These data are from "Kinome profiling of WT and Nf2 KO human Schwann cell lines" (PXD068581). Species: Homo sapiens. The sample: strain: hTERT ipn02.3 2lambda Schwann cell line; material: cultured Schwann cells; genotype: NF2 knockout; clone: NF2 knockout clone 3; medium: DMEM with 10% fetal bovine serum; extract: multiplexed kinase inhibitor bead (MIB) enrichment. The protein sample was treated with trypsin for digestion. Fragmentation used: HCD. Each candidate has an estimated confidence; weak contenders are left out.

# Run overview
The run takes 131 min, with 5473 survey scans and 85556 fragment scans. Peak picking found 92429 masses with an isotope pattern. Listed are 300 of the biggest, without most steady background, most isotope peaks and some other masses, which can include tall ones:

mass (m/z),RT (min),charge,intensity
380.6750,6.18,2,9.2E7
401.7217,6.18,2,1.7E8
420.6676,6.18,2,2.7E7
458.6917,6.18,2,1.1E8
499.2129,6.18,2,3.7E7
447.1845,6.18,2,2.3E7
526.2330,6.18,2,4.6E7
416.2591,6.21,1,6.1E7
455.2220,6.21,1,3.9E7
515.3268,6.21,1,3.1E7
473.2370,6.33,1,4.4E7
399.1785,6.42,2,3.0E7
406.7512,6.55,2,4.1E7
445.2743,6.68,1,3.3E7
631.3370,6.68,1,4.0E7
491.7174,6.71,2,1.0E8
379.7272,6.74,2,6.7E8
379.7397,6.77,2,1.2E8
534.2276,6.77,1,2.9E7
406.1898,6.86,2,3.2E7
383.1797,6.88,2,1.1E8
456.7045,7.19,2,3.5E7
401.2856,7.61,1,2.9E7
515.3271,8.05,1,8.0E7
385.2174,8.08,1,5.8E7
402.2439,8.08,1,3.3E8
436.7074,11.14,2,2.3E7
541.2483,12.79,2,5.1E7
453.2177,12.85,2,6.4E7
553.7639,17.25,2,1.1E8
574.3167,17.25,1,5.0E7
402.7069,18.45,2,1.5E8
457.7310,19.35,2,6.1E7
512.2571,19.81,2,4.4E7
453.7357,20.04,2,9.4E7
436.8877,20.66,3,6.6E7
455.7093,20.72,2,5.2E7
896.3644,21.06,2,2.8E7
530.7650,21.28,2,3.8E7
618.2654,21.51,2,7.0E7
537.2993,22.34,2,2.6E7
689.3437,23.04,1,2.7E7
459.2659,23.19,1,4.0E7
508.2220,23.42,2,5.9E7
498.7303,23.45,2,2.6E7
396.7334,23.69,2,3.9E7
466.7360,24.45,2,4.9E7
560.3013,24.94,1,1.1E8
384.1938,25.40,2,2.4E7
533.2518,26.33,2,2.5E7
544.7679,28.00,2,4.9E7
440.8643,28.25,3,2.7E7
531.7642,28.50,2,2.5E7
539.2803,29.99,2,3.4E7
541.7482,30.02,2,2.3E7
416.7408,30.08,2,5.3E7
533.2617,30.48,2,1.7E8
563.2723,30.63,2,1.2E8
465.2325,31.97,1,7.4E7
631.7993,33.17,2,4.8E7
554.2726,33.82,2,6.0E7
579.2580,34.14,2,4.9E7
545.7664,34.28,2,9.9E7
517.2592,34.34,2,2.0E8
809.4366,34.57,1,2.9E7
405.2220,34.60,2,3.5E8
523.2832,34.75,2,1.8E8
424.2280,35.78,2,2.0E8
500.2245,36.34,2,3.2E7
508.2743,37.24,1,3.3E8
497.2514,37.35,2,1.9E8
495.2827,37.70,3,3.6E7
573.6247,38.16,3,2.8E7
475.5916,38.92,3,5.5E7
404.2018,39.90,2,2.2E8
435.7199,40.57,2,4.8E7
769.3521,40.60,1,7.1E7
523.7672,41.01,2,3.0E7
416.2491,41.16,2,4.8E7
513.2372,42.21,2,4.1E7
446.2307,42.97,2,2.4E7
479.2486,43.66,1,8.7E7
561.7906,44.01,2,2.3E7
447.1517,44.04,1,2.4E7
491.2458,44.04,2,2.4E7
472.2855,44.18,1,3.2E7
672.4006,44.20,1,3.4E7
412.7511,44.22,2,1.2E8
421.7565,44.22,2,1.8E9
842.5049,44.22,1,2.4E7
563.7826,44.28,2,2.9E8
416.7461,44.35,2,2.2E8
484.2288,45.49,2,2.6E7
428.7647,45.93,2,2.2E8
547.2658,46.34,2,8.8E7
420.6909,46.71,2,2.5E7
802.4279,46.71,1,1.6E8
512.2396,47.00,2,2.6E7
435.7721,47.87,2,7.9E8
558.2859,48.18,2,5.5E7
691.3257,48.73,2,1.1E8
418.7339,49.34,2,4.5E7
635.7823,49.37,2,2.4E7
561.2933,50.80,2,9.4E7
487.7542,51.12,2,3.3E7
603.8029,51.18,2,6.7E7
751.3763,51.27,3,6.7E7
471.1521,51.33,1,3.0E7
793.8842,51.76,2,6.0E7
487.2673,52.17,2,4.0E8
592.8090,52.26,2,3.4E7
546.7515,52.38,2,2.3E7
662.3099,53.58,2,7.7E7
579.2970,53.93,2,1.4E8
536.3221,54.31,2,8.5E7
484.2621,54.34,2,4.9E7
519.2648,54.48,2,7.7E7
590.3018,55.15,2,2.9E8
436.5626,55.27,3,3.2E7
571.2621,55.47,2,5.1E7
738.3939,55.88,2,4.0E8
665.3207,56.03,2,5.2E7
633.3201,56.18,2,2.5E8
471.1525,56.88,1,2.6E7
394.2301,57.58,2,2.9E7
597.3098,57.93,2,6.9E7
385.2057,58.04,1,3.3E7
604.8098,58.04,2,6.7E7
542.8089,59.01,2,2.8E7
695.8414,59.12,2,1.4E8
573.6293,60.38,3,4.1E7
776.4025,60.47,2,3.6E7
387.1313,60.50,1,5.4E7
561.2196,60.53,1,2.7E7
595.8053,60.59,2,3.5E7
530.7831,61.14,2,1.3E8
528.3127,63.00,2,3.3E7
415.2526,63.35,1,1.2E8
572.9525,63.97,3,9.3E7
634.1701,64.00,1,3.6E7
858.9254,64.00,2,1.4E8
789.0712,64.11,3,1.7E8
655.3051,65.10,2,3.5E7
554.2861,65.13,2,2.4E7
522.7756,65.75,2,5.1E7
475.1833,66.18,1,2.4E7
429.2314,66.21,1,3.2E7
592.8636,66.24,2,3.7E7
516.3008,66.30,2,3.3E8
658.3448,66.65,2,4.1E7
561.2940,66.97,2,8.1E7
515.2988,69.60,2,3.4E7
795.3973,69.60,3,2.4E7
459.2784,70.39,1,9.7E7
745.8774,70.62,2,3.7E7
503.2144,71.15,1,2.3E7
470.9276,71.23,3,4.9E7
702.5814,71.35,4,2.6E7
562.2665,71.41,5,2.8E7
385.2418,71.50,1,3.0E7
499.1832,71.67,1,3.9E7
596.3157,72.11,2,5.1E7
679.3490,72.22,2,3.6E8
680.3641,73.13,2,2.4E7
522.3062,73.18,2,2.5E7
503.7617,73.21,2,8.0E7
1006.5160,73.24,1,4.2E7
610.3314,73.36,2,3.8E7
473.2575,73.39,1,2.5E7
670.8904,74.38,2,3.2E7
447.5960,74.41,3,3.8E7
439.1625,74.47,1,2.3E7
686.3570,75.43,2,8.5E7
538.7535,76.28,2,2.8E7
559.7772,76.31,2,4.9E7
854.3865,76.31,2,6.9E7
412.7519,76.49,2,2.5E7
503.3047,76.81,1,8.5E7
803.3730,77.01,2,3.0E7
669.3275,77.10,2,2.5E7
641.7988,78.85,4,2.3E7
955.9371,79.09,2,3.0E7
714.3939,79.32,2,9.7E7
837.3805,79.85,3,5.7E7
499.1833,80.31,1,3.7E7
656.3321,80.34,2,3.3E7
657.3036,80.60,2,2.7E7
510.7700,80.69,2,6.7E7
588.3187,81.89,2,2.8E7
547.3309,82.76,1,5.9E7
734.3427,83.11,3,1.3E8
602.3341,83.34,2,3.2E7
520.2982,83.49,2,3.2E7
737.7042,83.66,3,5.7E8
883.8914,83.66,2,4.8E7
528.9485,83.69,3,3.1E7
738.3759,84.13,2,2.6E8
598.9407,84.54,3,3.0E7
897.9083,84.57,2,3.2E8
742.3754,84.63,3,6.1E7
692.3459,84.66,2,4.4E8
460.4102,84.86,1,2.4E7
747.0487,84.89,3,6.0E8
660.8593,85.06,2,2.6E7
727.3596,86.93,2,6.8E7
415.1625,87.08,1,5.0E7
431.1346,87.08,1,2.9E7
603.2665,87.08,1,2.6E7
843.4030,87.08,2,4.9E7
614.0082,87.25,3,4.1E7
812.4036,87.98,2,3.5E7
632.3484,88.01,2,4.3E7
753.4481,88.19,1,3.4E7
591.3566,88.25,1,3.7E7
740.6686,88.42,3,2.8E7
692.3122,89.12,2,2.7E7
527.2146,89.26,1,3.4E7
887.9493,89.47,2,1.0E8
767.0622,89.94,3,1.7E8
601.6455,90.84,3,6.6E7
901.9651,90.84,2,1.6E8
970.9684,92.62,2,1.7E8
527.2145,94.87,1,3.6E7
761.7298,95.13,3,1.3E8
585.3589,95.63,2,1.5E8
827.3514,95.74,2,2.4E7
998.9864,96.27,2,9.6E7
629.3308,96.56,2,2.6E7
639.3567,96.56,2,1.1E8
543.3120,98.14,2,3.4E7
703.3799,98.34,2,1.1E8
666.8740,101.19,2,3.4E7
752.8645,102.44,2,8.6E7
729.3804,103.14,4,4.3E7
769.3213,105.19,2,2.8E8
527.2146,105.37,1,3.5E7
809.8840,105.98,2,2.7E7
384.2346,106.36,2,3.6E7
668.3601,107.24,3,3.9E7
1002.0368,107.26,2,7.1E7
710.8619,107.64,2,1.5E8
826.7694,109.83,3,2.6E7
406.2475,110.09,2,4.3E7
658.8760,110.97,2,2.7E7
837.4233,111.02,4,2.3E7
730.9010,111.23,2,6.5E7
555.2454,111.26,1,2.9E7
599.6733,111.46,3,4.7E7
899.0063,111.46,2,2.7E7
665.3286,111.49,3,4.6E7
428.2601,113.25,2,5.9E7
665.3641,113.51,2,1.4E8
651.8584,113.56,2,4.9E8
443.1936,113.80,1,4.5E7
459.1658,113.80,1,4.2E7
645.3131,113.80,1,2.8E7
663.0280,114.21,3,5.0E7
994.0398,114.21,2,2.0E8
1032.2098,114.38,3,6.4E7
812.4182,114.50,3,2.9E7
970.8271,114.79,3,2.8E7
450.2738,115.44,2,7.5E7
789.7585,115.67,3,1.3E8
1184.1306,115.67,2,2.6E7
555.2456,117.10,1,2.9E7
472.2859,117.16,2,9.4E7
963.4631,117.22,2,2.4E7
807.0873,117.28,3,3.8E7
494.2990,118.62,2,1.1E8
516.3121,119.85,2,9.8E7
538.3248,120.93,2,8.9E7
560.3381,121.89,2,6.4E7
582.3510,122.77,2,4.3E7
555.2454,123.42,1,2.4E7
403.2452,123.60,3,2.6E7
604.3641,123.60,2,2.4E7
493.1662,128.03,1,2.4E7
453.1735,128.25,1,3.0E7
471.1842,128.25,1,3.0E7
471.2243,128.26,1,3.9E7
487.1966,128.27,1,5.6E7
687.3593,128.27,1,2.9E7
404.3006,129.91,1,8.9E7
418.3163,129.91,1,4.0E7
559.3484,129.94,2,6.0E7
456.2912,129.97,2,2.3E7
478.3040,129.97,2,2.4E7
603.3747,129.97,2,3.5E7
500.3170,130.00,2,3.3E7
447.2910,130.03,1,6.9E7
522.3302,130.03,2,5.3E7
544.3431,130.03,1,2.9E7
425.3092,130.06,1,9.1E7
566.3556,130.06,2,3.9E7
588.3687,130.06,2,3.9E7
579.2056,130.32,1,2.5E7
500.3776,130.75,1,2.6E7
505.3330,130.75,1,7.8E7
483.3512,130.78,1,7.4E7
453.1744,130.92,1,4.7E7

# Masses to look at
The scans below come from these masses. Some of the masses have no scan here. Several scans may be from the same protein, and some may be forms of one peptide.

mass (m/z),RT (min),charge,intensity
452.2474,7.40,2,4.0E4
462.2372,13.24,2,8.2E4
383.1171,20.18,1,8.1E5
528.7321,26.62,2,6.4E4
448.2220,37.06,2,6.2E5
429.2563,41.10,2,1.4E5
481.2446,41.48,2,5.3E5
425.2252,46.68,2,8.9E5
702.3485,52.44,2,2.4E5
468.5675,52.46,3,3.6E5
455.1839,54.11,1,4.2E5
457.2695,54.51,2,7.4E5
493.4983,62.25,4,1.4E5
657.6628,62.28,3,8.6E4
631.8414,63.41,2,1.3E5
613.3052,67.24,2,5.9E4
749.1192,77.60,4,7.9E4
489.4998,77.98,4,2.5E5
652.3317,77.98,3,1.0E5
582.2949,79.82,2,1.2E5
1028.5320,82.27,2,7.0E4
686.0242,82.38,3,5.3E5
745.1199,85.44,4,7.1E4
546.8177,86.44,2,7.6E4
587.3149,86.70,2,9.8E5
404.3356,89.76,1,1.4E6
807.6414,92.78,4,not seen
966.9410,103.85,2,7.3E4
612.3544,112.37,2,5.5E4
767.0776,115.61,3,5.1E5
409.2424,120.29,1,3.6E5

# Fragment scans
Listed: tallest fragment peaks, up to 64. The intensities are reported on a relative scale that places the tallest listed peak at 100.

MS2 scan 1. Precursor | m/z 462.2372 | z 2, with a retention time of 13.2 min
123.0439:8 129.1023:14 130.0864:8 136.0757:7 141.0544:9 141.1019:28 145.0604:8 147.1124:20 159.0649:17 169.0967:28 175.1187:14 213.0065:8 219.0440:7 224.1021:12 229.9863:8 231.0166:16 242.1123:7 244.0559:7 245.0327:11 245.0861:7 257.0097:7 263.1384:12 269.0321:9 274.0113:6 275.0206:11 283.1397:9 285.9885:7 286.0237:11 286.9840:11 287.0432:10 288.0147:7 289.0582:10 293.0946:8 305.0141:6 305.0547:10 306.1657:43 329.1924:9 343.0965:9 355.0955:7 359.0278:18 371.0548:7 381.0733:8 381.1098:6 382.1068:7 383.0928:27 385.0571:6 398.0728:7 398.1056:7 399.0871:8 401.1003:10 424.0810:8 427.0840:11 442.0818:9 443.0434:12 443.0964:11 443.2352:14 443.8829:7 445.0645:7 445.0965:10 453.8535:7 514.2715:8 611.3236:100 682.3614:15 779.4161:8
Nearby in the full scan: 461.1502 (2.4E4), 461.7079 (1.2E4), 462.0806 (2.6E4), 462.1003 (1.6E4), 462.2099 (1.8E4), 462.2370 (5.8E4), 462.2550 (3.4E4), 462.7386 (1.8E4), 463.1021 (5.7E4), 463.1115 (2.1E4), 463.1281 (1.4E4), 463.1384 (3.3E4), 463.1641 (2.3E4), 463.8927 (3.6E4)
Identified fragments:
175.12 → y1
329.19 → y3
443.24 → y4
514.27 → y5
611.32 → y6
306.17 → y6^2
682.36 → y7
779.42 → y8
145.06 → b2
242.11 → b3
224.10 → b3-H2O
283.14 → PAN internal
Hits:
1. GSPAPANPGR (0.99)
Protein: Ribosomal protein S6 kinase alpha-4 (RPS6KA4, O75676)

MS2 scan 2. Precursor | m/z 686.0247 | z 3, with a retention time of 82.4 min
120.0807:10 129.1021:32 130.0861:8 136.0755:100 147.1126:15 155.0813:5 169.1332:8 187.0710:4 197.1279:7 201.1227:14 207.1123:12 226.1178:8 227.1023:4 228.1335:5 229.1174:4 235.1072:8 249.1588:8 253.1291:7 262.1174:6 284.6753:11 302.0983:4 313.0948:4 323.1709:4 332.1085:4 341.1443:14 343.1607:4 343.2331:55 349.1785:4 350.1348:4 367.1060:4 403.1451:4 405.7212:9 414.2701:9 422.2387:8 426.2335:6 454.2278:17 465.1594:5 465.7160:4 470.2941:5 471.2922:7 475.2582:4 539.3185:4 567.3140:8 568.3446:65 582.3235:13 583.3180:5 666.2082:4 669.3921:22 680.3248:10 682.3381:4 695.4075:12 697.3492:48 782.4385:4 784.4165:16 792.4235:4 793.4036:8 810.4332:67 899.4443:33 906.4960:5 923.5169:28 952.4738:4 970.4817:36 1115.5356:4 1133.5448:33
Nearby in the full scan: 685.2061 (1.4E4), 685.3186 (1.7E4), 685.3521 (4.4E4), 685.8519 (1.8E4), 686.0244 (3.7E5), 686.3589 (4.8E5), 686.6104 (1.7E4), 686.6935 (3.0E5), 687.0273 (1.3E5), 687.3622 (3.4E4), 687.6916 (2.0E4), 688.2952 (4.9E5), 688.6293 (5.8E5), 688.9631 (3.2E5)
Identified fragments:
147.11 → y1
343.23 → y3
414.27 → y4
471.29 → y5
568.34 → y6
284.68 → y6^2
669.39 → y7
784.42 → y8
899.44 → y9
970.48 → y10
1133.54 → y11
229.12 → b2
697.35 → b6
349.18 → b6^2
810.43 → b7
405.72 → b7^2
923.52 → b8
129.10 → y1-H2O
130.09 → y1-NH3
952.47 → y10-H2O
1115.54 → y11-H2O
680.32 → b6-NH3
792.42 → b7-H2O
906.50 → b8-NH3
201.12 → a2
782.44 → a7
155.08 → PG internal
169.13 → PV-CO internal
187.07 → AD internal
197.13 → PV internal
207.11 → YA-CO internal
226.12 → PGA internal
227.10 → PE internal
228.13 → NI internal
235.11 → YA internal
302.10 → ADD internal
323.17 → PGAP internal
332.11 → DDT internal
341.14 → PEN internal
350.13 → YAD internal
403.15 → ADDT internal
422.24 → PGAPV internal
454.23 → PENI internal
465.16 → YADD internal
567.31 → PENIL internal
136.08 → imm. Y
Hits:
1. DLKPENILYADDTPGAPVK (0.99)
Protein: Ribosomal protein S6 kinase alpha-4 (RPS6KA4, O75676)

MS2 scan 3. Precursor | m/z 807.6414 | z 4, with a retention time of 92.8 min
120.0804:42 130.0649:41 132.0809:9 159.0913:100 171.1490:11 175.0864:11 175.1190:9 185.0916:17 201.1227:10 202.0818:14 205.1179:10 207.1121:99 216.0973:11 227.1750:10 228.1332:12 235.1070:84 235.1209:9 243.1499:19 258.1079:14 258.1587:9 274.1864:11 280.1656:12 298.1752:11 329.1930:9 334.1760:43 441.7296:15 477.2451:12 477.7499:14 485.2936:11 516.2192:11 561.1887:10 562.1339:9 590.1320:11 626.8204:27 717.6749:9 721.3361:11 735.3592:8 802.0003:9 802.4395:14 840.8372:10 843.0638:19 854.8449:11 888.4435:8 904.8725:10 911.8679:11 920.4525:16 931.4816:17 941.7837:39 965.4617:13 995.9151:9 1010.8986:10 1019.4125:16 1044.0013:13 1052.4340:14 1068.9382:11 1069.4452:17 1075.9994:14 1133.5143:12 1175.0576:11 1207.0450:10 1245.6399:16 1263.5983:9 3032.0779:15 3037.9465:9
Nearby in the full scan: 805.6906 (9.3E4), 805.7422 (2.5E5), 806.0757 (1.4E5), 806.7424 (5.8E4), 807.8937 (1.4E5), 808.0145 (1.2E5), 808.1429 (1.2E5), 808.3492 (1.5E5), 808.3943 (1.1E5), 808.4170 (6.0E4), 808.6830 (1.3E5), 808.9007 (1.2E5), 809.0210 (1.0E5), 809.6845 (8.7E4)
Identified fragments:
175.12 → y1
329.19 → y3
485.29 → y4
243.15 → y4^2
441.73 → y9^2
477.25 → y10^2
626.82 → y13^2
1076.00 → y21^2
717.67 → y21^3
1133.51 → y22^2
1207.05 → y23^2
1263.60 → y24^2
941.78 → y27^3
965.46 → y28^3
235.11 → b2
334.18 → b3
1044.00 → y21-CH4SO^2
207.11 → a2
185.09 → PS internal
201.12 → SI internal
227.18 → IL internal
280.17 → PSI-H2O internal
298.18 → PSI internal
120.08 → imm. F
477.75 → y10^2 iso1
Hits:
1. SFVAPSILFDHNNAVM(ox)TDGLEAPGAGDRPGR (0.90)
Protein: Ribosomal protein S6 kinase alpha-4 (RPS6KA4, O75676)

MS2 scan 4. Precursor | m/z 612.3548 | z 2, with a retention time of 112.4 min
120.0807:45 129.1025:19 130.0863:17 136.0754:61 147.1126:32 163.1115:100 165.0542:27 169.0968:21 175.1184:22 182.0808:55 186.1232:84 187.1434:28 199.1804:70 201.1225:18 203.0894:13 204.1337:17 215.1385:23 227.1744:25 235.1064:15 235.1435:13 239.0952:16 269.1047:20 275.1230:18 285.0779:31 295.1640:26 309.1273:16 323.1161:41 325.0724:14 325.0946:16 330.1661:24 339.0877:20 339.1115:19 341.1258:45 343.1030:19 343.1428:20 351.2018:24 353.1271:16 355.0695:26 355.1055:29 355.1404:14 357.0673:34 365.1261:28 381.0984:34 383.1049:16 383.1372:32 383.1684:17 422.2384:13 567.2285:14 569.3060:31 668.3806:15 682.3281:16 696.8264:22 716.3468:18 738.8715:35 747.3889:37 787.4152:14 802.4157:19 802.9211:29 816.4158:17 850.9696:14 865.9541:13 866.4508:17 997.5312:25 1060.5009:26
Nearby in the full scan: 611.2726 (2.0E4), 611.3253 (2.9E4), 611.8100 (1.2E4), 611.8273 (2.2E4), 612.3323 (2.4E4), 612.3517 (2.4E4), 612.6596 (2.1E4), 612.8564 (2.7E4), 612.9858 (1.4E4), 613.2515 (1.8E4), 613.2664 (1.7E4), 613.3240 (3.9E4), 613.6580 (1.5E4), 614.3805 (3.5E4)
Identified fragments:
147.11 → y1
204.13 → y2
351.20 → y3
422.24 → y4
569.31 → y5
668.38 → y6
997.53 → y9
227.17 → b2
129.10 → y1-H2O
130.09 → y1-NH3
186.12 → y2-H2O
199.18 → a2
120.08 → imm. F
Hits:
1. ILDTLVFAFGK (0.95)
Protein: Transportin-2 (TNPO2, O14787)

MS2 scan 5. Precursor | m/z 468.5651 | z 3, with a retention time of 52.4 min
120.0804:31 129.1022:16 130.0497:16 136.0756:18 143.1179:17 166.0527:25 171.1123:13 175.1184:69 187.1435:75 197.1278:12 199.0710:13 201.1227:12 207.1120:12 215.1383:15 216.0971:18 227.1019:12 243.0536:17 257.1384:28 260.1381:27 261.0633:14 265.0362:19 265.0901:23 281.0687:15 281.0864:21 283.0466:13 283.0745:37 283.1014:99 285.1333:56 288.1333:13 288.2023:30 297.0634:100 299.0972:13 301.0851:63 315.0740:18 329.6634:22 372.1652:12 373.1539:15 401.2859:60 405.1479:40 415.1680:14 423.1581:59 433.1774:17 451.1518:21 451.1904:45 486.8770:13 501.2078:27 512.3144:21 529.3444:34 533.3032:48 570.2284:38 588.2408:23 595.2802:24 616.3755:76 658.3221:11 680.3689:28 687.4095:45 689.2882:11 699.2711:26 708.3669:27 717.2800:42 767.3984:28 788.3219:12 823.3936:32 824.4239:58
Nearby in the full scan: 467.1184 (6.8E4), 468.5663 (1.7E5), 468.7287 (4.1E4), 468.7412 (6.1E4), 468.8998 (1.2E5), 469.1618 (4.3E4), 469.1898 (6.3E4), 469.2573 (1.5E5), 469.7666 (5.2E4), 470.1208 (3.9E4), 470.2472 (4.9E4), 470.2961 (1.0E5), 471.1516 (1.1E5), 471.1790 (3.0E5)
Identified fragments:
175.12 → y1
288.20 → y2
401.29 → y3
529.34 → y4
616.38 → y5
687.41 → y6
285.13 → b2
372.17 → b3
501.21 → b4
588.24 → b5
717.28 → b6
788.32 → b7
512.31 → y4-NH3
570.23 → b5-H2O
699.27 → b6-H2O
257.14 → a2
689.29 → a6
120.08 → imm. F
Hits:
1. HFSESEASQILR (0.99)
Protein: Ribosomal protein S6 kinase alpha-4 (RPS6KA4, O75676)

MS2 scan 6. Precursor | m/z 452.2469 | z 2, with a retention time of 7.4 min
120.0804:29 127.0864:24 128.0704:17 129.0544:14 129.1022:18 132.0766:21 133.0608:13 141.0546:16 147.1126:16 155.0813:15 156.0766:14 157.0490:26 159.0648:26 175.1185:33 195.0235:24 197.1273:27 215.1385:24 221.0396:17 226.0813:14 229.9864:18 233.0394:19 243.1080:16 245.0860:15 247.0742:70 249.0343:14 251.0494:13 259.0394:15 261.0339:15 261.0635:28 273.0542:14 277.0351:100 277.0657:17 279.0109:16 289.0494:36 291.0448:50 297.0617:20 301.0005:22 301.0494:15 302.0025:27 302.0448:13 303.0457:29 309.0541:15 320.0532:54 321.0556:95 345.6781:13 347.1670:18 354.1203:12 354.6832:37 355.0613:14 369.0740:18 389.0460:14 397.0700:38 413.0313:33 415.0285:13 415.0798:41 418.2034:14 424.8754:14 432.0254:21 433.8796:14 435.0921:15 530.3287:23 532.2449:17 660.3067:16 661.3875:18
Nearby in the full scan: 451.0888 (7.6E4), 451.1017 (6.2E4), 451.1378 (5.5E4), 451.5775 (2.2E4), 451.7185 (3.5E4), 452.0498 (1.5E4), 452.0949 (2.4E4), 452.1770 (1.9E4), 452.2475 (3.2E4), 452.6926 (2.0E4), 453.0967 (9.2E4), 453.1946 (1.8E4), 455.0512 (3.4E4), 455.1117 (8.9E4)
Identified fragments:
147.11 → y1
661.39 → y6
243.11 → b2
129.10 → y1-H2O
226.08 → b2-NH3
Hits:
1. NQALQTTK (0.70)
Protein: C2 domain-containing protein 5 (C2CD5, Q86YS7), if the peptide is right

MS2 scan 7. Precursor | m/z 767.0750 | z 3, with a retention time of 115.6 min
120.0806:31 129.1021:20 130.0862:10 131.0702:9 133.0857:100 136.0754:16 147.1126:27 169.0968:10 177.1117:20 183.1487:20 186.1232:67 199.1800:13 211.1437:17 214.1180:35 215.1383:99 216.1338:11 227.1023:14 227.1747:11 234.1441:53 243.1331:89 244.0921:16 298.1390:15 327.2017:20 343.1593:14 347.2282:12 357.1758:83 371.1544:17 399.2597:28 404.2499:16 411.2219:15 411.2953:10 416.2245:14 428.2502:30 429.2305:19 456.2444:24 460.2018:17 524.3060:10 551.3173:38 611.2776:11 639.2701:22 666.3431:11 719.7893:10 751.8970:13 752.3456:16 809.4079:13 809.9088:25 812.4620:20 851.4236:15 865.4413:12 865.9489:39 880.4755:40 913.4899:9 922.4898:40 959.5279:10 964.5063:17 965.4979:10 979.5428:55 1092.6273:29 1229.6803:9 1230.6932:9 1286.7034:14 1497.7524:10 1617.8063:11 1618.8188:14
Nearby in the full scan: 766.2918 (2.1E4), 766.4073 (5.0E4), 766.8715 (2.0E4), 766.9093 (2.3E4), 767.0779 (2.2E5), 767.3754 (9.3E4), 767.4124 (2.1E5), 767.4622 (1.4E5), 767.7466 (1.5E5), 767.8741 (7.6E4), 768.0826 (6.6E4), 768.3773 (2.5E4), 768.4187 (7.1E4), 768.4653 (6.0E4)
Identified fragments:
147.11 → y1
234.14 → y2
347.23 → y3
404.25 → y4
551.32 → y5
666.34 → y6
880.48 → y8
979.54 → y9
1092.63 → y10
1229.68 → y11
1286.70 → y12
751.90 → y14^2
1617.81 → y15
809.41 → y15^2
865.95 → y16^2
922.49 → y17^2
243.13 → b2
357.18 → b3
456.24 → b4
129.10 → y1-H2O
130.09 → y1-NH3
216.13 → y2-H2O
913.49 → y17-H2O^2
215.14 → a2
428.25 → a4
186.12 → NV-CO internal
199.18 → LL-CO internal
214.12 → NV internal
227.17 → LL internal
244.09 → EN internal
327.20 → NVL internal
343.16 → ENV internal
429.23 → LLDS internal
120.08 → imm. F
809.91 → y15^2 iso1
1230.69 → y11 iso1
1618.82 → y15 iso1
Hits:
1. LENVLLDSEGHIVLTDFGLSK (0.99)
Protein: Ribosomal protein S6 kinase alpha-4 (RPS6KA4, O75676)

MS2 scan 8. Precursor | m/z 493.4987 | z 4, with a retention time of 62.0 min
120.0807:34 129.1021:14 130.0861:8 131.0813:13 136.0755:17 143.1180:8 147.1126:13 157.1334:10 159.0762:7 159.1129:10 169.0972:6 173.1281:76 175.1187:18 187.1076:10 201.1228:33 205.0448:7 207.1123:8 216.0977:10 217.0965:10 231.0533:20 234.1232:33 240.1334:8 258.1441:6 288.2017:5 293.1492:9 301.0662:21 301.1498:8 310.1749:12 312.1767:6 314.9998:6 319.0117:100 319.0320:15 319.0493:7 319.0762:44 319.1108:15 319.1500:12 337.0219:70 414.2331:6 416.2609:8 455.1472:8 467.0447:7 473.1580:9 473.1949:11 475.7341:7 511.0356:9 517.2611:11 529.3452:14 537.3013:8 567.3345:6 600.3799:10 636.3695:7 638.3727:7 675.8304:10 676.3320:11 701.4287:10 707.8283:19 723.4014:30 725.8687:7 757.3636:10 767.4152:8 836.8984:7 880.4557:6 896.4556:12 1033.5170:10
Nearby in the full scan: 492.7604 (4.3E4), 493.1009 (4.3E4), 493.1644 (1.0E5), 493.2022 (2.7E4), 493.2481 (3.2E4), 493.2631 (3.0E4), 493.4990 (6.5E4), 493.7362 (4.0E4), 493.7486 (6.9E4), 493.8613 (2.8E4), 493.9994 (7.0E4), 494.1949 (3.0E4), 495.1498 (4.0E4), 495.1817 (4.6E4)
Identified fragments:
175.12 → y1
312.18 → y2
567.33 → y5
638.37 → y6
767.42 → y7
896.46 → y8
1033.52 → y9
517.26 → y9^2
707.83 → y12^2
757.36 → y13^2
201.12 → b2
675.83 → y12-CH4SO^2
173.13 → a2
240.13 → VSA-H2O internal
258.14 → VSA internal
120.08 → imm. F
676.33 → y12-CH4SO^2 iso1
Hits:
1. SLVSAVSFM(ox)HEEAGVVHR (0.99)
Protein: Ribosomal protein S6 kinase alpha-4 (RPS6KA4, O75676)

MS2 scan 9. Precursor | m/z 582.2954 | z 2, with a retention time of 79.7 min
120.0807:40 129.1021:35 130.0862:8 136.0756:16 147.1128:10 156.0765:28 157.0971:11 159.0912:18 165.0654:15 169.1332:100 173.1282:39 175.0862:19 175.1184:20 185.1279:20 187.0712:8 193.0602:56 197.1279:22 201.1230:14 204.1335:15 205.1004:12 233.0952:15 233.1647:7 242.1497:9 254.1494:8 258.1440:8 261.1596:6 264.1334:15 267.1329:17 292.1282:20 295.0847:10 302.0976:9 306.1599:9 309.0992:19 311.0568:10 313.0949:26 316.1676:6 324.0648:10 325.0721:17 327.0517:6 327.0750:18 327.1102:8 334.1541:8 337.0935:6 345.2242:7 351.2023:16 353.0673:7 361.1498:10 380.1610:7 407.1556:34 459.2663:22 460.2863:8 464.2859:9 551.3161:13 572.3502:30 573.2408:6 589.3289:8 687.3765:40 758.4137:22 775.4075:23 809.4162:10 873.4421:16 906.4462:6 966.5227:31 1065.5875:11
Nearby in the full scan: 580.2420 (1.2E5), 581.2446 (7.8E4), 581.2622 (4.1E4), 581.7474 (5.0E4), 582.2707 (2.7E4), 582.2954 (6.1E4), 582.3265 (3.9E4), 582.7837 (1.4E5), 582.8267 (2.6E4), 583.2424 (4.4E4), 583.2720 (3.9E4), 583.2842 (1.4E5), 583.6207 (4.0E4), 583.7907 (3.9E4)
Identified fragments:
175.12 → y1
460.29 → y4
589.33 → y5
775.41 → y6
906.45 → y7
157.10 → b2
258.14 → b3
129.10 → a2
159.09 → imm. W
Hits:
1. GVTMWEIATR (0.90)
Protein: Tyrosine-protein kinase receptor UFO (AXL, P30530) (or a close relative)

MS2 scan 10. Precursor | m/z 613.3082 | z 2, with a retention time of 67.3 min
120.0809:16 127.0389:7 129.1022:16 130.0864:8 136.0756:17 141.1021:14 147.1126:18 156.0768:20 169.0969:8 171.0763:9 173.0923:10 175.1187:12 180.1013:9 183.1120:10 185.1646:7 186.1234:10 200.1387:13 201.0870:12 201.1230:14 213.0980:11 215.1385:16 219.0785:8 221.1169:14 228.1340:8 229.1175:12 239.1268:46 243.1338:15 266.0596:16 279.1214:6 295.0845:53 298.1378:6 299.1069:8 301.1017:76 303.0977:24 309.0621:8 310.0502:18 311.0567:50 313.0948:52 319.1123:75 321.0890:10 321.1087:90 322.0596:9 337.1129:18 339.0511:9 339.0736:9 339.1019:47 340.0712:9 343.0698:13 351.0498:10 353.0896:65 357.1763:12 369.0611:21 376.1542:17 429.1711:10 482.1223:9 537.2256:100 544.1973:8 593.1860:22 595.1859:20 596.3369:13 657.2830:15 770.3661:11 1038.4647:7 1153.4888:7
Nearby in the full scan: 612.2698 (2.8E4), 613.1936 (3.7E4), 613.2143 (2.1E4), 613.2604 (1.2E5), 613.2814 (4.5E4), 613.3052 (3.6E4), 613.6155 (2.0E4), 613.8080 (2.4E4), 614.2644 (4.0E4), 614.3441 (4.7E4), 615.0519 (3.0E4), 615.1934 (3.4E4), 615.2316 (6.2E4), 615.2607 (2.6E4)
Against scan 7, the neutral mass is about 1073.60 Da lighter. Shared peaks include scan 7's b2 and b3. Shifted by that mass: that scan's y11 to 156.08 (y1 here), y12 to 213.10 (y2 here), y15 to 544.20 (y5 here).
Identified fragments:
156.08 → y1
213.10 → y2
429.17 → y4
544.20 → y5
657.28 → y6
770.37 → y7
243.13 → b2
357.18 → b3
215.14 → a2
Hits:
1. LENVLLDSEGH (0.90)
Protein: Ribosomal protein S6 kinase alpha-4 (RPS6KA4, O75676)

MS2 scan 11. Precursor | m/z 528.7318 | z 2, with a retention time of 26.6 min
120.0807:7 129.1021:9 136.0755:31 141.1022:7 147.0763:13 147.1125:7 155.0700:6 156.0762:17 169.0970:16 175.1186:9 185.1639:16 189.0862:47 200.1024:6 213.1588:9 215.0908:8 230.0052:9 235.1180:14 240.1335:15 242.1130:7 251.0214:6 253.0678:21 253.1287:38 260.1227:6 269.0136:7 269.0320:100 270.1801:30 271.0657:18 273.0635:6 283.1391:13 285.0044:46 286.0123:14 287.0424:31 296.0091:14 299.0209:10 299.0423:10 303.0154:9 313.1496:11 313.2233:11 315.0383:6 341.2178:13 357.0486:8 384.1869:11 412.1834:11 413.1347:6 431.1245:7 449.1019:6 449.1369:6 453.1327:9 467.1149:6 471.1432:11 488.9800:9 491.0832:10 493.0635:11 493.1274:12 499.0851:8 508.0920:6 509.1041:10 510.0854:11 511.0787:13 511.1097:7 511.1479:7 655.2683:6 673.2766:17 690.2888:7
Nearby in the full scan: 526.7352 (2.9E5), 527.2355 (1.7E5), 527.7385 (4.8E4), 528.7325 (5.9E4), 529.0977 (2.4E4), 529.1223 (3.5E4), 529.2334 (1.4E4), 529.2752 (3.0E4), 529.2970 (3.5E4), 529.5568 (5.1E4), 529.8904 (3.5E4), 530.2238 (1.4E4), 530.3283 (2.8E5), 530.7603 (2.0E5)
Identified fragments:
147.08 → y2
673.28 → y7
242.11 → b3
313.15 → b4
384.19 → b5
655.27 → y7-H2O
Hits:
1. GSPAAPGQEDGA (0.90)
Protein: Tyrosine-protein kinase receptor UFO (AXL, P30530)

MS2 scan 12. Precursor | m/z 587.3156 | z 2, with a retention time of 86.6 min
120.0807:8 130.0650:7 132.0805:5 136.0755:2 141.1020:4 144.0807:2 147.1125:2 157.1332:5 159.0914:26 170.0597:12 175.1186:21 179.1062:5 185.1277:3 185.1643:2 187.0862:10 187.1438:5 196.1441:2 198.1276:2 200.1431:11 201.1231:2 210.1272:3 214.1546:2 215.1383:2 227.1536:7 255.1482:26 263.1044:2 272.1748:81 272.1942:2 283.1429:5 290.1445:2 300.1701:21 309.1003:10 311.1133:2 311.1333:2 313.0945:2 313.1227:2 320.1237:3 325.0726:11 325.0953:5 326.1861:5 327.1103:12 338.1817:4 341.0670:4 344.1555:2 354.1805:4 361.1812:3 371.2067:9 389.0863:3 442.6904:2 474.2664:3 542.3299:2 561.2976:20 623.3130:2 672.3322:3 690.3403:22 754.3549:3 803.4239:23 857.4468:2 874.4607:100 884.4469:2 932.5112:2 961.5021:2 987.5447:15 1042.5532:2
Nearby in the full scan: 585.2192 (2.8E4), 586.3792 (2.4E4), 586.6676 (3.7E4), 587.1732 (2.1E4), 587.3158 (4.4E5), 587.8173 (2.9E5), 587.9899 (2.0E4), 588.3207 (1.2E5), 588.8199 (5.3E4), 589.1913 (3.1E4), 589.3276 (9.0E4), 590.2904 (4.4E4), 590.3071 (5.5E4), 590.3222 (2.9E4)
Identified fragments:
175.12 → y1
290.14 → y2
361.18 → y3
474.27 → y4
561.30 → y5
690.34 → y6
803.42 → y7
874.46 → y8
987.54 → y9
300.17 → b2
371.21 → b3
344.16 → y3-NH3
672.33 → y6-H2O
272.17 → a2
157.13 → IA-CO internal
185.13 → IA internal
201.12 → SL internal
159.09 → imm. W
Hits:
1. WIAIESLADR (0.99)
Protein: Tyrosine-protein kinase receptor UFO (AXL, P30530) (or a close relative)

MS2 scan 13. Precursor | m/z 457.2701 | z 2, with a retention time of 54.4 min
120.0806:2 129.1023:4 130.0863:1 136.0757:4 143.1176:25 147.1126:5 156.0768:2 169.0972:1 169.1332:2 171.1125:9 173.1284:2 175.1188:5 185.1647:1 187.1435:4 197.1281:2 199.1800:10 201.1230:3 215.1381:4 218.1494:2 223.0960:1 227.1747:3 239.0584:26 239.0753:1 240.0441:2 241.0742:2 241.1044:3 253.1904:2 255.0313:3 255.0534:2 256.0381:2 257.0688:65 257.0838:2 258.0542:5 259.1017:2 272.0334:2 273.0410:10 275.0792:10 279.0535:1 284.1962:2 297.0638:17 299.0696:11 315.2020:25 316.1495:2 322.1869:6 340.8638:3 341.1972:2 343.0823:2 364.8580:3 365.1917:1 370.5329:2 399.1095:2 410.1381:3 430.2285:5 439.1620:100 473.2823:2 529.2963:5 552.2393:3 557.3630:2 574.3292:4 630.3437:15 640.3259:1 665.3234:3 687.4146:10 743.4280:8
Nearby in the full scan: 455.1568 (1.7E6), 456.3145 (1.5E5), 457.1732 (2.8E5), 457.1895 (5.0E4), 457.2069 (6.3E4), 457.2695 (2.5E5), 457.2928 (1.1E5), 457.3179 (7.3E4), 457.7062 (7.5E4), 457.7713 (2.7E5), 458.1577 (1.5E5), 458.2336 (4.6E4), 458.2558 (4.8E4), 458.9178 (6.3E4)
Identified fragments:
147.11 → y1
218.15 → y2
315.20 → y3
430.23 → y4
529.30 → y5
630.34 → y6
743.43 → y7
171.11 → b2
284.20 → b3
129.10 → y1-H2O
130.09 → y1-NH3
201.12 → y2-NH3
143.12 → a2
316.15 → TVD internal
Hits:
1. GLLTVDPAK (0.99)
Protein: Ribosomal protein S6 kinase alpha-4 (RPS6KA4, O75676)

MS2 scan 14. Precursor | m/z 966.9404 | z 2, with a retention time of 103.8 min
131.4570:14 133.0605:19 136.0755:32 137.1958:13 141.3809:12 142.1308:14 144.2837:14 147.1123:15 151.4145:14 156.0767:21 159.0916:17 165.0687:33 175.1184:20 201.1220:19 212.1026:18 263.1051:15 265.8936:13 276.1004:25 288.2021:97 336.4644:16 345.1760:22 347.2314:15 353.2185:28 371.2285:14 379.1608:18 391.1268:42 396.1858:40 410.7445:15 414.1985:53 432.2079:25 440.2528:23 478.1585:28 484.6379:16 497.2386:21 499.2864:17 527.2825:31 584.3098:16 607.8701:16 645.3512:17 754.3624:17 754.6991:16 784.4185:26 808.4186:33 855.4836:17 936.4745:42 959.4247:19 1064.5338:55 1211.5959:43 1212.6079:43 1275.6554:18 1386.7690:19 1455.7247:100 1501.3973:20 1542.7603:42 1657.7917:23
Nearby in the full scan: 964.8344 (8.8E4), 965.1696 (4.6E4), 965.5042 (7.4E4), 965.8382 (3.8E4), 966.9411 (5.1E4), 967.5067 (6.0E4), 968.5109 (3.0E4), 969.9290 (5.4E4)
Identified fragments:
175.12 → y1
288.20 → y2
645.35 → y5
808.42 → y6
936.47 → y7
1064.53 → y8
1211.60 → y9
1455.72 → y11
1542.76 → y12
1657.79 → y13
276.10 → b2
391.13 → b3
478.16 → b4
499.29 → y4-NH3
212.10 → b2-CH4SO
136.08 → imm. Y
1212.61 → y9 iso1
Hits:
1. M(ox)QDSPFFQQYELDLR (0.99)
Protein: Ribosomal protein S6 kinase alpha-4 (RPS6KA4, O75676)

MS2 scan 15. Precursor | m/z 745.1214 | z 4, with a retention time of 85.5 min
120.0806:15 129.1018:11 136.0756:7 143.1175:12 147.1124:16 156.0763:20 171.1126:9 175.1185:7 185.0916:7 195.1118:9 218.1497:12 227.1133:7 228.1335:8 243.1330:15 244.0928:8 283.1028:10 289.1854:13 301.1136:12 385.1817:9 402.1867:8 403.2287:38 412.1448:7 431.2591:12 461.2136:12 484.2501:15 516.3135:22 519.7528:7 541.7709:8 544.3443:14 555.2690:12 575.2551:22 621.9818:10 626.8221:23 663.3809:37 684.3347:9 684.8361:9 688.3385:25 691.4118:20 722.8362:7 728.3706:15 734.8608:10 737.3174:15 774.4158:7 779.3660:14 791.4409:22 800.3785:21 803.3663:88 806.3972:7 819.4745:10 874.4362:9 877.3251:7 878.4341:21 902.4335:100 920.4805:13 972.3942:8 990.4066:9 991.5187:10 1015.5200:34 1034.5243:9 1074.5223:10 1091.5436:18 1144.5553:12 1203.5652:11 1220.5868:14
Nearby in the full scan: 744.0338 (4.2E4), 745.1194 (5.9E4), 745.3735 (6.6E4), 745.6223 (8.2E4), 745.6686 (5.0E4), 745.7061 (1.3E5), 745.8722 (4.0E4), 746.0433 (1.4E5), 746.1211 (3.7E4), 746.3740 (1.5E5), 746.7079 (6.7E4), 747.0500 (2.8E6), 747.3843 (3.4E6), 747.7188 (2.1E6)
Identified fragments:
175.12 → y1
541.77 → y11^2
626.82 → y13^2
684.33 → y14^2
734.86 → y15^2
800.38 → y16^2
171.11 → b2
143.12 → a2
120.08 → imm. F
684.84 → y14^2 iso1
Hits:
1. VAPSILFDHNNAVMTDGLEAPGAGDRPGR (0.90)
Protein: Ribosomal protein S6 kinase alpha-4 (RPS6KA4, O75676)

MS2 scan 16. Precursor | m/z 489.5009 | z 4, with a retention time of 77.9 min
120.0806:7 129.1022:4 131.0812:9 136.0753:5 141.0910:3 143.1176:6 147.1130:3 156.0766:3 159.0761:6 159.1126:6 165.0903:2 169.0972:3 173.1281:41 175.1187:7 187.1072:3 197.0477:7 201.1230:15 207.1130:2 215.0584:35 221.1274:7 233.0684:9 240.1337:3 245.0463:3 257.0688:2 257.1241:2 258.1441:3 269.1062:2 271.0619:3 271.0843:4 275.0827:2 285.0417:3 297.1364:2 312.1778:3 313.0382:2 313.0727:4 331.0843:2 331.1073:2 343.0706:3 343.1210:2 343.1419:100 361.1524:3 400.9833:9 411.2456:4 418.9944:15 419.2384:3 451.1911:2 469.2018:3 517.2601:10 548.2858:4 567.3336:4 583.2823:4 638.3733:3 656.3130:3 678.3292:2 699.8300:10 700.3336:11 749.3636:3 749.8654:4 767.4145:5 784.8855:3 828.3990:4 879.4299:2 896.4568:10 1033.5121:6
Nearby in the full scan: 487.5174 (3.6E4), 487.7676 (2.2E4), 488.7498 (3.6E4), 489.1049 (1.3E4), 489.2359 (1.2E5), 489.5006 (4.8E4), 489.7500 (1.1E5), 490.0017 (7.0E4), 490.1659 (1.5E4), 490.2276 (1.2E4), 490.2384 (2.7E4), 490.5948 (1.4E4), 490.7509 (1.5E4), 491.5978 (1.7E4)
Compared with scan 8, the neutral mass is about 15.99 Da lighter. The peaks in common include that scan's y1, y2, y5, y6, y7, y8, y9 and y9^2. Shifted by that mass, divided by the ion's charge: that scan's y12^2 to 699.83, y13^2 to 749.36.
Identified fragments:
175.12 → y1
312.18 → y2
411.25 → y3
567.33 → y5
638.37 → y6
767.41 → y7
896.46 → y8
1033.51 → y9
517.26 → y9^2
656.31 → y11^2
699.83 → y12^2
749.36 → y13^2
784.89 → y14^2
828.40 → y15^2
201.12 → b2
879.43 → y8-NH3
173.13 → a2
240.13 → VSA-H2O internal
258.14 → VSA internal
120.08 → imm. F
700.33 → y12^2 iso1
749.87 → y13^2 iso1
Hits:
1. SLVSAVSFMHEEAGVVHR (0.99)
Protein: Ribosomal protein S6 kinase alpha-4 (RPS6KA4, O75676)

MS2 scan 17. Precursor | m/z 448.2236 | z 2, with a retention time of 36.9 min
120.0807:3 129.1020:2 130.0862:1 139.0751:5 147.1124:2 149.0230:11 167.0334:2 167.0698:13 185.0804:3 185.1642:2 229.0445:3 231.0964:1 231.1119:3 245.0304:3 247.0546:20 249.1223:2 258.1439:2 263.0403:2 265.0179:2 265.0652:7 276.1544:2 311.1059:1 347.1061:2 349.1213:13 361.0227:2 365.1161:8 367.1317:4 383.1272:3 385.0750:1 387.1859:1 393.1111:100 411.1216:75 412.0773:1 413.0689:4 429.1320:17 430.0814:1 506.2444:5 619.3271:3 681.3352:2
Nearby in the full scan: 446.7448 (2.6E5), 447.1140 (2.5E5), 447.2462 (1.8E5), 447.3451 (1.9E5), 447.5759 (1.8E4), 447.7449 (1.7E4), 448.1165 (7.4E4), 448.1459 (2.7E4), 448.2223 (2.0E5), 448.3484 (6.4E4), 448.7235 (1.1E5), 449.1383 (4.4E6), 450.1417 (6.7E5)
Identified fragments:
147.11 → y1
276.15 → y2
506.24 → y4
619.33 → y5
129.10 → y1-H2O
130.09 → y1-NH3
258.14 → y2-H2O
387.19 → y3-H2O
249.12 → a2
120.08 → imm. F
Hits:
1. EFLTEEK (0.90)
Protein: Ribosomal protein S6 kinase alpha-4 (RPS6KA4, O75676)

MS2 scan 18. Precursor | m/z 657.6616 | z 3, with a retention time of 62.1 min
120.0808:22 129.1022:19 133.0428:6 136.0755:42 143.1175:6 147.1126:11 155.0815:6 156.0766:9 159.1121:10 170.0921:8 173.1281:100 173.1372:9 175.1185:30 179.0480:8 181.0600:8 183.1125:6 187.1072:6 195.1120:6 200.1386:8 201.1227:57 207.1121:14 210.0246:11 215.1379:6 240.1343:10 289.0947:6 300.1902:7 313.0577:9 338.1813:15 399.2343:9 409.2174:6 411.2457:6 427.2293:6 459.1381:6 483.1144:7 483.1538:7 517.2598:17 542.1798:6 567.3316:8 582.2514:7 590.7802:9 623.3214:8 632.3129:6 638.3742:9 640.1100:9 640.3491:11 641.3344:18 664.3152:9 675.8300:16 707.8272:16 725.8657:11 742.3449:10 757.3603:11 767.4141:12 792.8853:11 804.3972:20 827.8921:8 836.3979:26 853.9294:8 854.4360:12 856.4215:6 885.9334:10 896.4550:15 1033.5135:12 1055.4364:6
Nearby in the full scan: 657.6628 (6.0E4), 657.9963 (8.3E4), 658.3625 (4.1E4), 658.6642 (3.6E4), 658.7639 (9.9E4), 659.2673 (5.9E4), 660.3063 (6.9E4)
The same neutral mass as scan 8, in a different charge state and at about the same time. The peaks in common include that scan's y5, y6, y7, y8, y9, y9^2, y12^2 and y13^2.
Identified fragments:
175.12 → y1
411.25 → y3
567.33 → y5
638.37 → y6
767.41 → y7
896.46 → y8
1033.51 → y9
517.26 → y9^2
590.78 → y10^2
664.32 → y11^2
707.83 → y12^2
757.36 → y13^2
792.89 → y14^2
836.40 → y15^2
885.93 → y16^2
201.12 → b2
300.19 → b3
632.31 → y11-CH4SO^2
675.83 → y12-CH4SO^2
804.40 → y15-CH4SO^2
827.89 → y15-NH3^2
853.93 → y16-CH4SO^2
183.11 → b2-H2O
173.13 → a2
159.11 → VS-CO internal
187.11 → VS internal
120.08 → imm. F
854.44 → y16-CH4SO^2 iso1
Hits:
1. SLVSAVSFM(ox)HEEAGVVHR (0.99)
Protein: Ribosomal protein S6 kinase alpha-4 (RPS6KA4, O75676)

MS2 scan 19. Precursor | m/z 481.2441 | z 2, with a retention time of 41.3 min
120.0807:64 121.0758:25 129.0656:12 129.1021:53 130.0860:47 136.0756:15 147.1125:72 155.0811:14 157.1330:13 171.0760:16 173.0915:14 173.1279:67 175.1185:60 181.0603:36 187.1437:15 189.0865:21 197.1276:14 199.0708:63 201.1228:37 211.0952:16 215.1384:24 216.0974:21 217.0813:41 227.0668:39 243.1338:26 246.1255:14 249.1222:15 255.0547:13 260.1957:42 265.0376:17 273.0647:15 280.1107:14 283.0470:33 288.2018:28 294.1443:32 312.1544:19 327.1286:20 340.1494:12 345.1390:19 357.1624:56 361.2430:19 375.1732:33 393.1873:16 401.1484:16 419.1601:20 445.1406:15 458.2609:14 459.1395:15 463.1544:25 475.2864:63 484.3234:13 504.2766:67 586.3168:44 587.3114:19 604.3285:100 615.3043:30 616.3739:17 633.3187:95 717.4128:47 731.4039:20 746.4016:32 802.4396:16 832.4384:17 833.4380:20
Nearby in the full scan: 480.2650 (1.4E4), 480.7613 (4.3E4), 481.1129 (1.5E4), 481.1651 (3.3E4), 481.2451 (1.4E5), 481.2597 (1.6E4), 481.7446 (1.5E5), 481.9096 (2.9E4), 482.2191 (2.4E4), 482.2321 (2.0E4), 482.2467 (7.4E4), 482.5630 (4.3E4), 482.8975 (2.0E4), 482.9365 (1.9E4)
Identified fragments:
147.11 → y1
260.20 → y2
361.24 → y3
475.29 → y4
604.33 → y5
717.41 → y6
832.44 → y7
129.10 → y1-H2O
130.09 → y1-NH3
458.26 → y4-NH3
586.32 → y5-H2O
227.07 → b2-H2O
340.15 → b3-H2O
217.08 → a2
327.13 → ENT-H2O internal
345.14 → ENT internal
Hits:
1. EDLENTLK (0.99)
Protein: Tyrosine-protein kinase receptor UFO (AXL, P30530)

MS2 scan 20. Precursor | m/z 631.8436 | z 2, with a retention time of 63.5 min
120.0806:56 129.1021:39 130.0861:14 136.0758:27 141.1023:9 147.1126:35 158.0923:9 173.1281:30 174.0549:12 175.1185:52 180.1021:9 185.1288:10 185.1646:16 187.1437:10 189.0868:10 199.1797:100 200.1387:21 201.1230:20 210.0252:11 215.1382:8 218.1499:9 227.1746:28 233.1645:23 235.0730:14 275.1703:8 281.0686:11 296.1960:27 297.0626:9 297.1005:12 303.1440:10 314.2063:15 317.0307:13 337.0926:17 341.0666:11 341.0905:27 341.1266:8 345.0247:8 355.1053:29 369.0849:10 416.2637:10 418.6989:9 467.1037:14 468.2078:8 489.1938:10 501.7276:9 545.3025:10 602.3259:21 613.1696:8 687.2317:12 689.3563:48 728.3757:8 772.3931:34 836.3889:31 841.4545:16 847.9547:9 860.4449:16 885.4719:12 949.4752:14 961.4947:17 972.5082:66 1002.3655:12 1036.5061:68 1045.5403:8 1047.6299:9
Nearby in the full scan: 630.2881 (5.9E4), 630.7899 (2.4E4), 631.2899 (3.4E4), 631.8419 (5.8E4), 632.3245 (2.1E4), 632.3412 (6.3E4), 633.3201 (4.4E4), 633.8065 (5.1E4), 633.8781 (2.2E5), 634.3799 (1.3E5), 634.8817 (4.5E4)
Identified fragments:
175.12 → y1
416.26 → y3
545.30 → y4
602.33 → y5
689.36 → y6
836.39 → y7
418.70 → y7^2
949.48 → y8
1036.51 → y9
227.17 → b2
314.21 → b3
158.09 → y1-NH3
772.39 → y7-CH4SO
885.47 → y8-CH4SO
972.51 → y9-CH4SO
296.20 → b3-H2O
199.18 → a2
Hits:
1. LISLM(ox)SGELQR (0.99)
Protein: C2 domain-containing protein 5 (C2CD5, Q86YS7)

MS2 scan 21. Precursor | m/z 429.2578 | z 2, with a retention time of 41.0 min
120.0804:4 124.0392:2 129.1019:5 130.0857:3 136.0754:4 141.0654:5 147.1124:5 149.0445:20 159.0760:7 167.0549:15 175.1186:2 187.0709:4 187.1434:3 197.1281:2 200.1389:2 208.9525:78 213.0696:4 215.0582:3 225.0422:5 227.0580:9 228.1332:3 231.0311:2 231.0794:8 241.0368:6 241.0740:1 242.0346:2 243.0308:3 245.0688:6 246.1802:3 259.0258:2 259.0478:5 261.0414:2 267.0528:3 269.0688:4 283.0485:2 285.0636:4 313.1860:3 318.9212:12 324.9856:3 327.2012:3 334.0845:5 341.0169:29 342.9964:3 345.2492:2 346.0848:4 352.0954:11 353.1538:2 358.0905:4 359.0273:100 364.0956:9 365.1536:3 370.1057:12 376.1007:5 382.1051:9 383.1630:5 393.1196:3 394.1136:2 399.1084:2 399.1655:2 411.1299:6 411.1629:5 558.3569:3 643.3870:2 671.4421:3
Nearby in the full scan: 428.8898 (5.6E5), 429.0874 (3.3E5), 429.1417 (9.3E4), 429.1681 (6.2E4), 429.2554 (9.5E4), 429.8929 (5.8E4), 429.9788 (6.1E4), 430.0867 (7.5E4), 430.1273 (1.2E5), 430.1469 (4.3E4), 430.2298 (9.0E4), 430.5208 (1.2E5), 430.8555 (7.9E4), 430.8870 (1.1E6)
Identified fragments:
147.11 → y1
246.18 → y2
345.25 → y3
558.36 → y5
671.44 → y6
187.07 → b2
129.10 → y1-H2O
130.09 → y1-NH3
159.08 → a2
Hits:
1. GEINVVVK (0.90)
Protein: C2 domain-containing protein 5 (C2CD5, Q86YS7)

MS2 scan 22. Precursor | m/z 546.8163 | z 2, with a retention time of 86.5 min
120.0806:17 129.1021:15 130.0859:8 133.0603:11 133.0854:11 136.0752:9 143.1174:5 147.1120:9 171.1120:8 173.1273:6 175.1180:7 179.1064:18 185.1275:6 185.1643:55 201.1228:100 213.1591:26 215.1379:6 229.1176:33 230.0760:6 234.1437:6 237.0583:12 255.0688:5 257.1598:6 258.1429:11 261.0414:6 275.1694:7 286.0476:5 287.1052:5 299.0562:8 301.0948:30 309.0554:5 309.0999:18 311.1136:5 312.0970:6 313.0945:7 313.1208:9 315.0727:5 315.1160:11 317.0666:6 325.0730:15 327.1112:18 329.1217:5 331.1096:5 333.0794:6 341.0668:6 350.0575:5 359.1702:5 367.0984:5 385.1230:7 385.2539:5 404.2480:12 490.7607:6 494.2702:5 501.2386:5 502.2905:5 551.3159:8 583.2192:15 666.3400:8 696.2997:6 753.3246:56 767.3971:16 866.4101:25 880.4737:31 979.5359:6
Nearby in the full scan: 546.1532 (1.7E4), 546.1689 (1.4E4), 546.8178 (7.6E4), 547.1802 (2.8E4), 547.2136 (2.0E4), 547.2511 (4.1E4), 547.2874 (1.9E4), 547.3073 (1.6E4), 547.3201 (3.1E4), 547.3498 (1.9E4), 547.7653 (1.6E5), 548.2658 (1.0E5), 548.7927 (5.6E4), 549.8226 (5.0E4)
Compared with scan 7, this peptide measures about 1206.59 Da lighter. The peaks in common include scan 7's y1, y2, y4, y5, y6, y8 and y9.
Identified fragments:
147.11 → y1
234.14 → y2
404.25 → y4
551.32 → y5
666.34 → y6
880.47 → y8
979.54 → y9
213.16 → b2
129.10 → y1-H2O
130.09 → y1-NH3
185.16 → a2
258.14 → GLS internal
120.08 → imm. F
Hits:
1. IVLTDFGLSK (0.99)
Protein: Ribosomal protein S6 kinase alpha-4 (RPS6KA4, O75676)

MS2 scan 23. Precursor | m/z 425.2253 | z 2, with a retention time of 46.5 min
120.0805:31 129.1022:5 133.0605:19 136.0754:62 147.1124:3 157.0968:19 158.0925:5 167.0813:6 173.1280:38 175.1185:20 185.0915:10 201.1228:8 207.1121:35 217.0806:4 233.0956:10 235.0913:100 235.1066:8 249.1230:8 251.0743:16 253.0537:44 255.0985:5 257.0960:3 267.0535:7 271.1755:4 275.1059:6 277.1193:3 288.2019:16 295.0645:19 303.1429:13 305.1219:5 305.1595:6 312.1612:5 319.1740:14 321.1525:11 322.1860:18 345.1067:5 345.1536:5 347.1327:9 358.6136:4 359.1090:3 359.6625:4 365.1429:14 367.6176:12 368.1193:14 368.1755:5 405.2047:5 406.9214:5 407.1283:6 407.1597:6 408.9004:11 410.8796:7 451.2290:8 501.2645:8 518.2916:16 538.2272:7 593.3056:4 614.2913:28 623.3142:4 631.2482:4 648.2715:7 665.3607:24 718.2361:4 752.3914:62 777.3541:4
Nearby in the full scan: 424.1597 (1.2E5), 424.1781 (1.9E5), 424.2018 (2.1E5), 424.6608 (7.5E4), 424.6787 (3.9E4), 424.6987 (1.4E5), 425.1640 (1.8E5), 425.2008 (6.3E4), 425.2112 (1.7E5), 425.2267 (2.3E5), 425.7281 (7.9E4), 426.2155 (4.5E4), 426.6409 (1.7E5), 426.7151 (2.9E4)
Identified fragments:
175.12 → y1
288.20 → y2
518.29 → y4
665.36 → y5
752.39 → y6
185.09 → b2
158.09 → y1-NH3
271.18 → y2-NH3
501.26 → y4-NH3
167.08 → b2-H2O
157.10 → a2
120.08 → imm. F
Hits:
1. PSFTELR (0.98)
Protein: Tyrosine-protein kinase receptor UFO (AXL, P30530)

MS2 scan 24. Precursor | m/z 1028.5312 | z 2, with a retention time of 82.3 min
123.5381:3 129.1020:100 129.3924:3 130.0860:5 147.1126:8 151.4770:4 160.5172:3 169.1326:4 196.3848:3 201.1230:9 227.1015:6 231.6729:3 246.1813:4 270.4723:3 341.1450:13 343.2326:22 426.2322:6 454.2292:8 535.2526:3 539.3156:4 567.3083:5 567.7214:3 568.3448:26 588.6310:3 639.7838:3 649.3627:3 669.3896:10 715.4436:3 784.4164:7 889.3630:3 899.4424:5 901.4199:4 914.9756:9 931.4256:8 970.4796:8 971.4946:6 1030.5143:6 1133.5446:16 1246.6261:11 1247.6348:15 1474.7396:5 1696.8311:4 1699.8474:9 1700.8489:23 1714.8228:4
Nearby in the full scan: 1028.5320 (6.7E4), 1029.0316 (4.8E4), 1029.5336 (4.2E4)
Same neutral mass as scan 2, in a different charge state and at about the same time. Shared peaks include that scan's y1, y3, y6, y7, y8, y9, y10 and y11.
Identified fragments:
147.11 → y1
246.18 → y2
343.23 → y3
568.34 → y6
669.39 → y7
784.42 → y8
899.44 → y9
970.48 → y10
1133.54 → y11
1246.63 → y12
1699.85 → y16
129.10 → y1-H2O
130.09 → y1-NH3
201.12 → a2
341.15 → PEN internal
454.23 → PENI internal
567.31 → PENIL internal
1247.63 → y12 iso1
Hits:
1. DLKPENILYADDTPGAPVK (0.99)
Protein: Ribosomal protein S6 kinase alpha-4 (RPS6KA4, O75676)

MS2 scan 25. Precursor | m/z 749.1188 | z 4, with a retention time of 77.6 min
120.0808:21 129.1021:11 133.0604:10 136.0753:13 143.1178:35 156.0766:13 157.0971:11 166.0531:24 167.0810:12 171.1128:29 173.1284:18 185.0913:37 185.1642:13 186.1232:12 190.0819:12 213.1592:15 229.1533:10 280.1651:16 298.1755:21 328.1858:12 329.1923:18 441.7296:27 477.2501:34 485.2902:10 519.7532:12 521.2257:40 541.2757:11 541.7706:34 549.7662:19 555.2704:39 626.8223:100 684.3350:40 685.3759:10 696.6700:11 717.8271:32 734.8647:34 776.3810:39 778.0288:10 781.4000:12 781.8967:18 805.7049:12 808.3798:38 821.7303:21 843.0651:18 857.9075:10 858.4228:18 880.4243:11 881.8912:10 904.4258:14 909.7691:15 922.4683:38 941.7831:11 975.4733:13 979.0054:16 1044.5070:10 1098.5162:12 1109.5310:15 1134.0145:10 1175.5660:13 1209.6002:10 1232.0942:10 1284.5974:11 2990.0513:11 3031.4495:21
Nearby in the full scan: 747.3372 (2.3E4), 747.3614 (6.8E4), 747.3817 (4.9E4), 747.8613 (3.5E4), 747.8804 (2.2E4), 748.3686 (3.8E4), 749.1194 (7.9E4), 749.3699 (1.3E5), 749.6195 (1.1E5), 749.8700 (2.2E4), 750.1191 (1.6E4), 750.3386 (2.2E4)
Against scan 15, the neutral mass is about 15.99 Da heavier. Shared peaks include that scan's b2, y11^2, y13^2, y14^2 and y15^2. Shifted by that mass, divided by the ion's charge: that scan's y16^2 to 808.38.
Identified fragments:
329.19 → y3
485.29 → y4
441.73 → y9^2
477.25 → y10^2
541.77 → y11^2
626.82 → y13^2
684.34 → y14^2
734.86 → y15^2
808.38 → y16^2
857.91 → y17^2
880.42 → y25^3
941.78 → y27^3
171.11 → b2
776.38 → y16-CH4SO^2
143.12 → a2
280.17 → PSI-H2O internal
298.18 → PSI internal
120.08 → imm. F
Hits:
1. VAPSILFDHNNAVM(ox)TDGLEAPGAGDRPGR (0.90)
Protein: Ribosomal protein S6 kinase alpha-4 (RPS6KA4, O75676)

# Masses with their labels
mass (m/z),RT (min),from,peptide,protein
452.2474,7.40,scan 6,NQALQTTK (uncertain),"C2CD5, if the peptide is right"
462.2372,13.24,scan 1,GSPAPANPGR,RPS6KA4
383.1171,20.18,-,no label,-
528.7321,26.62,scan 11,GSPAAPGQEDGA,AXL
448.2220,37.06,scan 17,EFLTEEK,RPS6KA4
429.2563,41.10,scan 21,GEINVVVK,C2CD5
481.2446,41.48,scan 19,EDLENTLK,AXL
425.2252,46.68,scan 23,PSFTELR,AXL
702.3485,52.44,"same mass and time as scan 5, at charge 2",HFSESEASQILR,RPS6KA4
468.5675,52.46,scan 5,HFSESEASQILR,RPS6KA4
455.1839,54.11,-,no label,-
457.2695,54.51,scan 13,GLLTVDPAK,RPS6KA4
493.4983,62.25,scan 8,SLVSAVSFM(ox)HEEAGVVHR,RPS6KA4
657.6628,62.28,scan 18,SLVSAVSFM(ox)HEEAGVVHR,RPS6KA4
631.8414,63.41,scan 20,LISLM(ox)SGELQR,C2CD5
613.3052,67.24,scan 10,LENVLLDSEGH,RPS6KA4
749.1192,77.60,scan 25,VAPSILFDHNNAVM(ox)TDGLEAPGAGDRPGR,RPS6KA4
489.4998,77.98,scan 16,SLVSAVSFMHEEAGVVHR,RPS6KA4
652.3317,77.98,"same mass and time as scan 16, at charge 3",SLVSAVSFMHEEAGVVHR,RPS6KA4
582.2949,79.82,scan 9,GVTMWEIATR,AXL (or a close relative)
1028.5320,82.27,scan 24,DLKPENILYADDTPGAPVK,RPS6KA4
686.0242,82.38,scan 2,DLKPENILYADDTPGAPVK,RPS6KA4
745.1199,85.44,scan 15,VAPSILFDHNNAVMTDGLEAPGAGDRPGR,RPS6KA4
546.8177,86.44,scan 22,IVLTDFGLSK,RPS6KA4
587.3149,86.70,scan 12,WIAIESLADR,AXL (or a close relative)
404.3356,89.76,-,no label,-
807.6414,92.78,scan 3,SFVAPSILFDHNNAVM(ox)TDGLEAPGAGDRPGR,RPS6KA4
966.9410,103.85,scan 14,M(ox)QDSPFFQQYELDLR,RPS6KA4
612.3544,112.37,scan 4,ILDTLVFAFGK,TNPO2
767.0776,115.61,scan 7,LENVLLDSEGHIVLTDFGLSK,RPS6KA4
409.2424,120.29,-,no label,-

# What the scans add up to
- Scans 1, 2, 3, 5, 7, 8, 10, 13, 14, 15, 16, 17, 18, 22, 24 and 25: 12 peptides of Ribosomal protein S6 kinase alpha-4 (RPS6KA4, O75676). These scans cover residues 164-191, 360-390, 399-413, 500-548, 653-661 and 744-753 of its 772 residues.
- Scans 9, 11, 12, 19 and 23: 5 peptides of Tyrosine-protein kinase receptor UFO (AXL, P30530). These scans cover residues 715-724, 736-745, 794-808 and 883-894 of its 894 residues. 2 of the peptides could also come from a close relative.
- Scans 20 and 21: 2 peptides of C2 domain-containing protein 5 (C2CD5, Q86YS7). These scans cover residues 120-127 and 195-205 of its 1000 residues. Scan 6 may belong here too.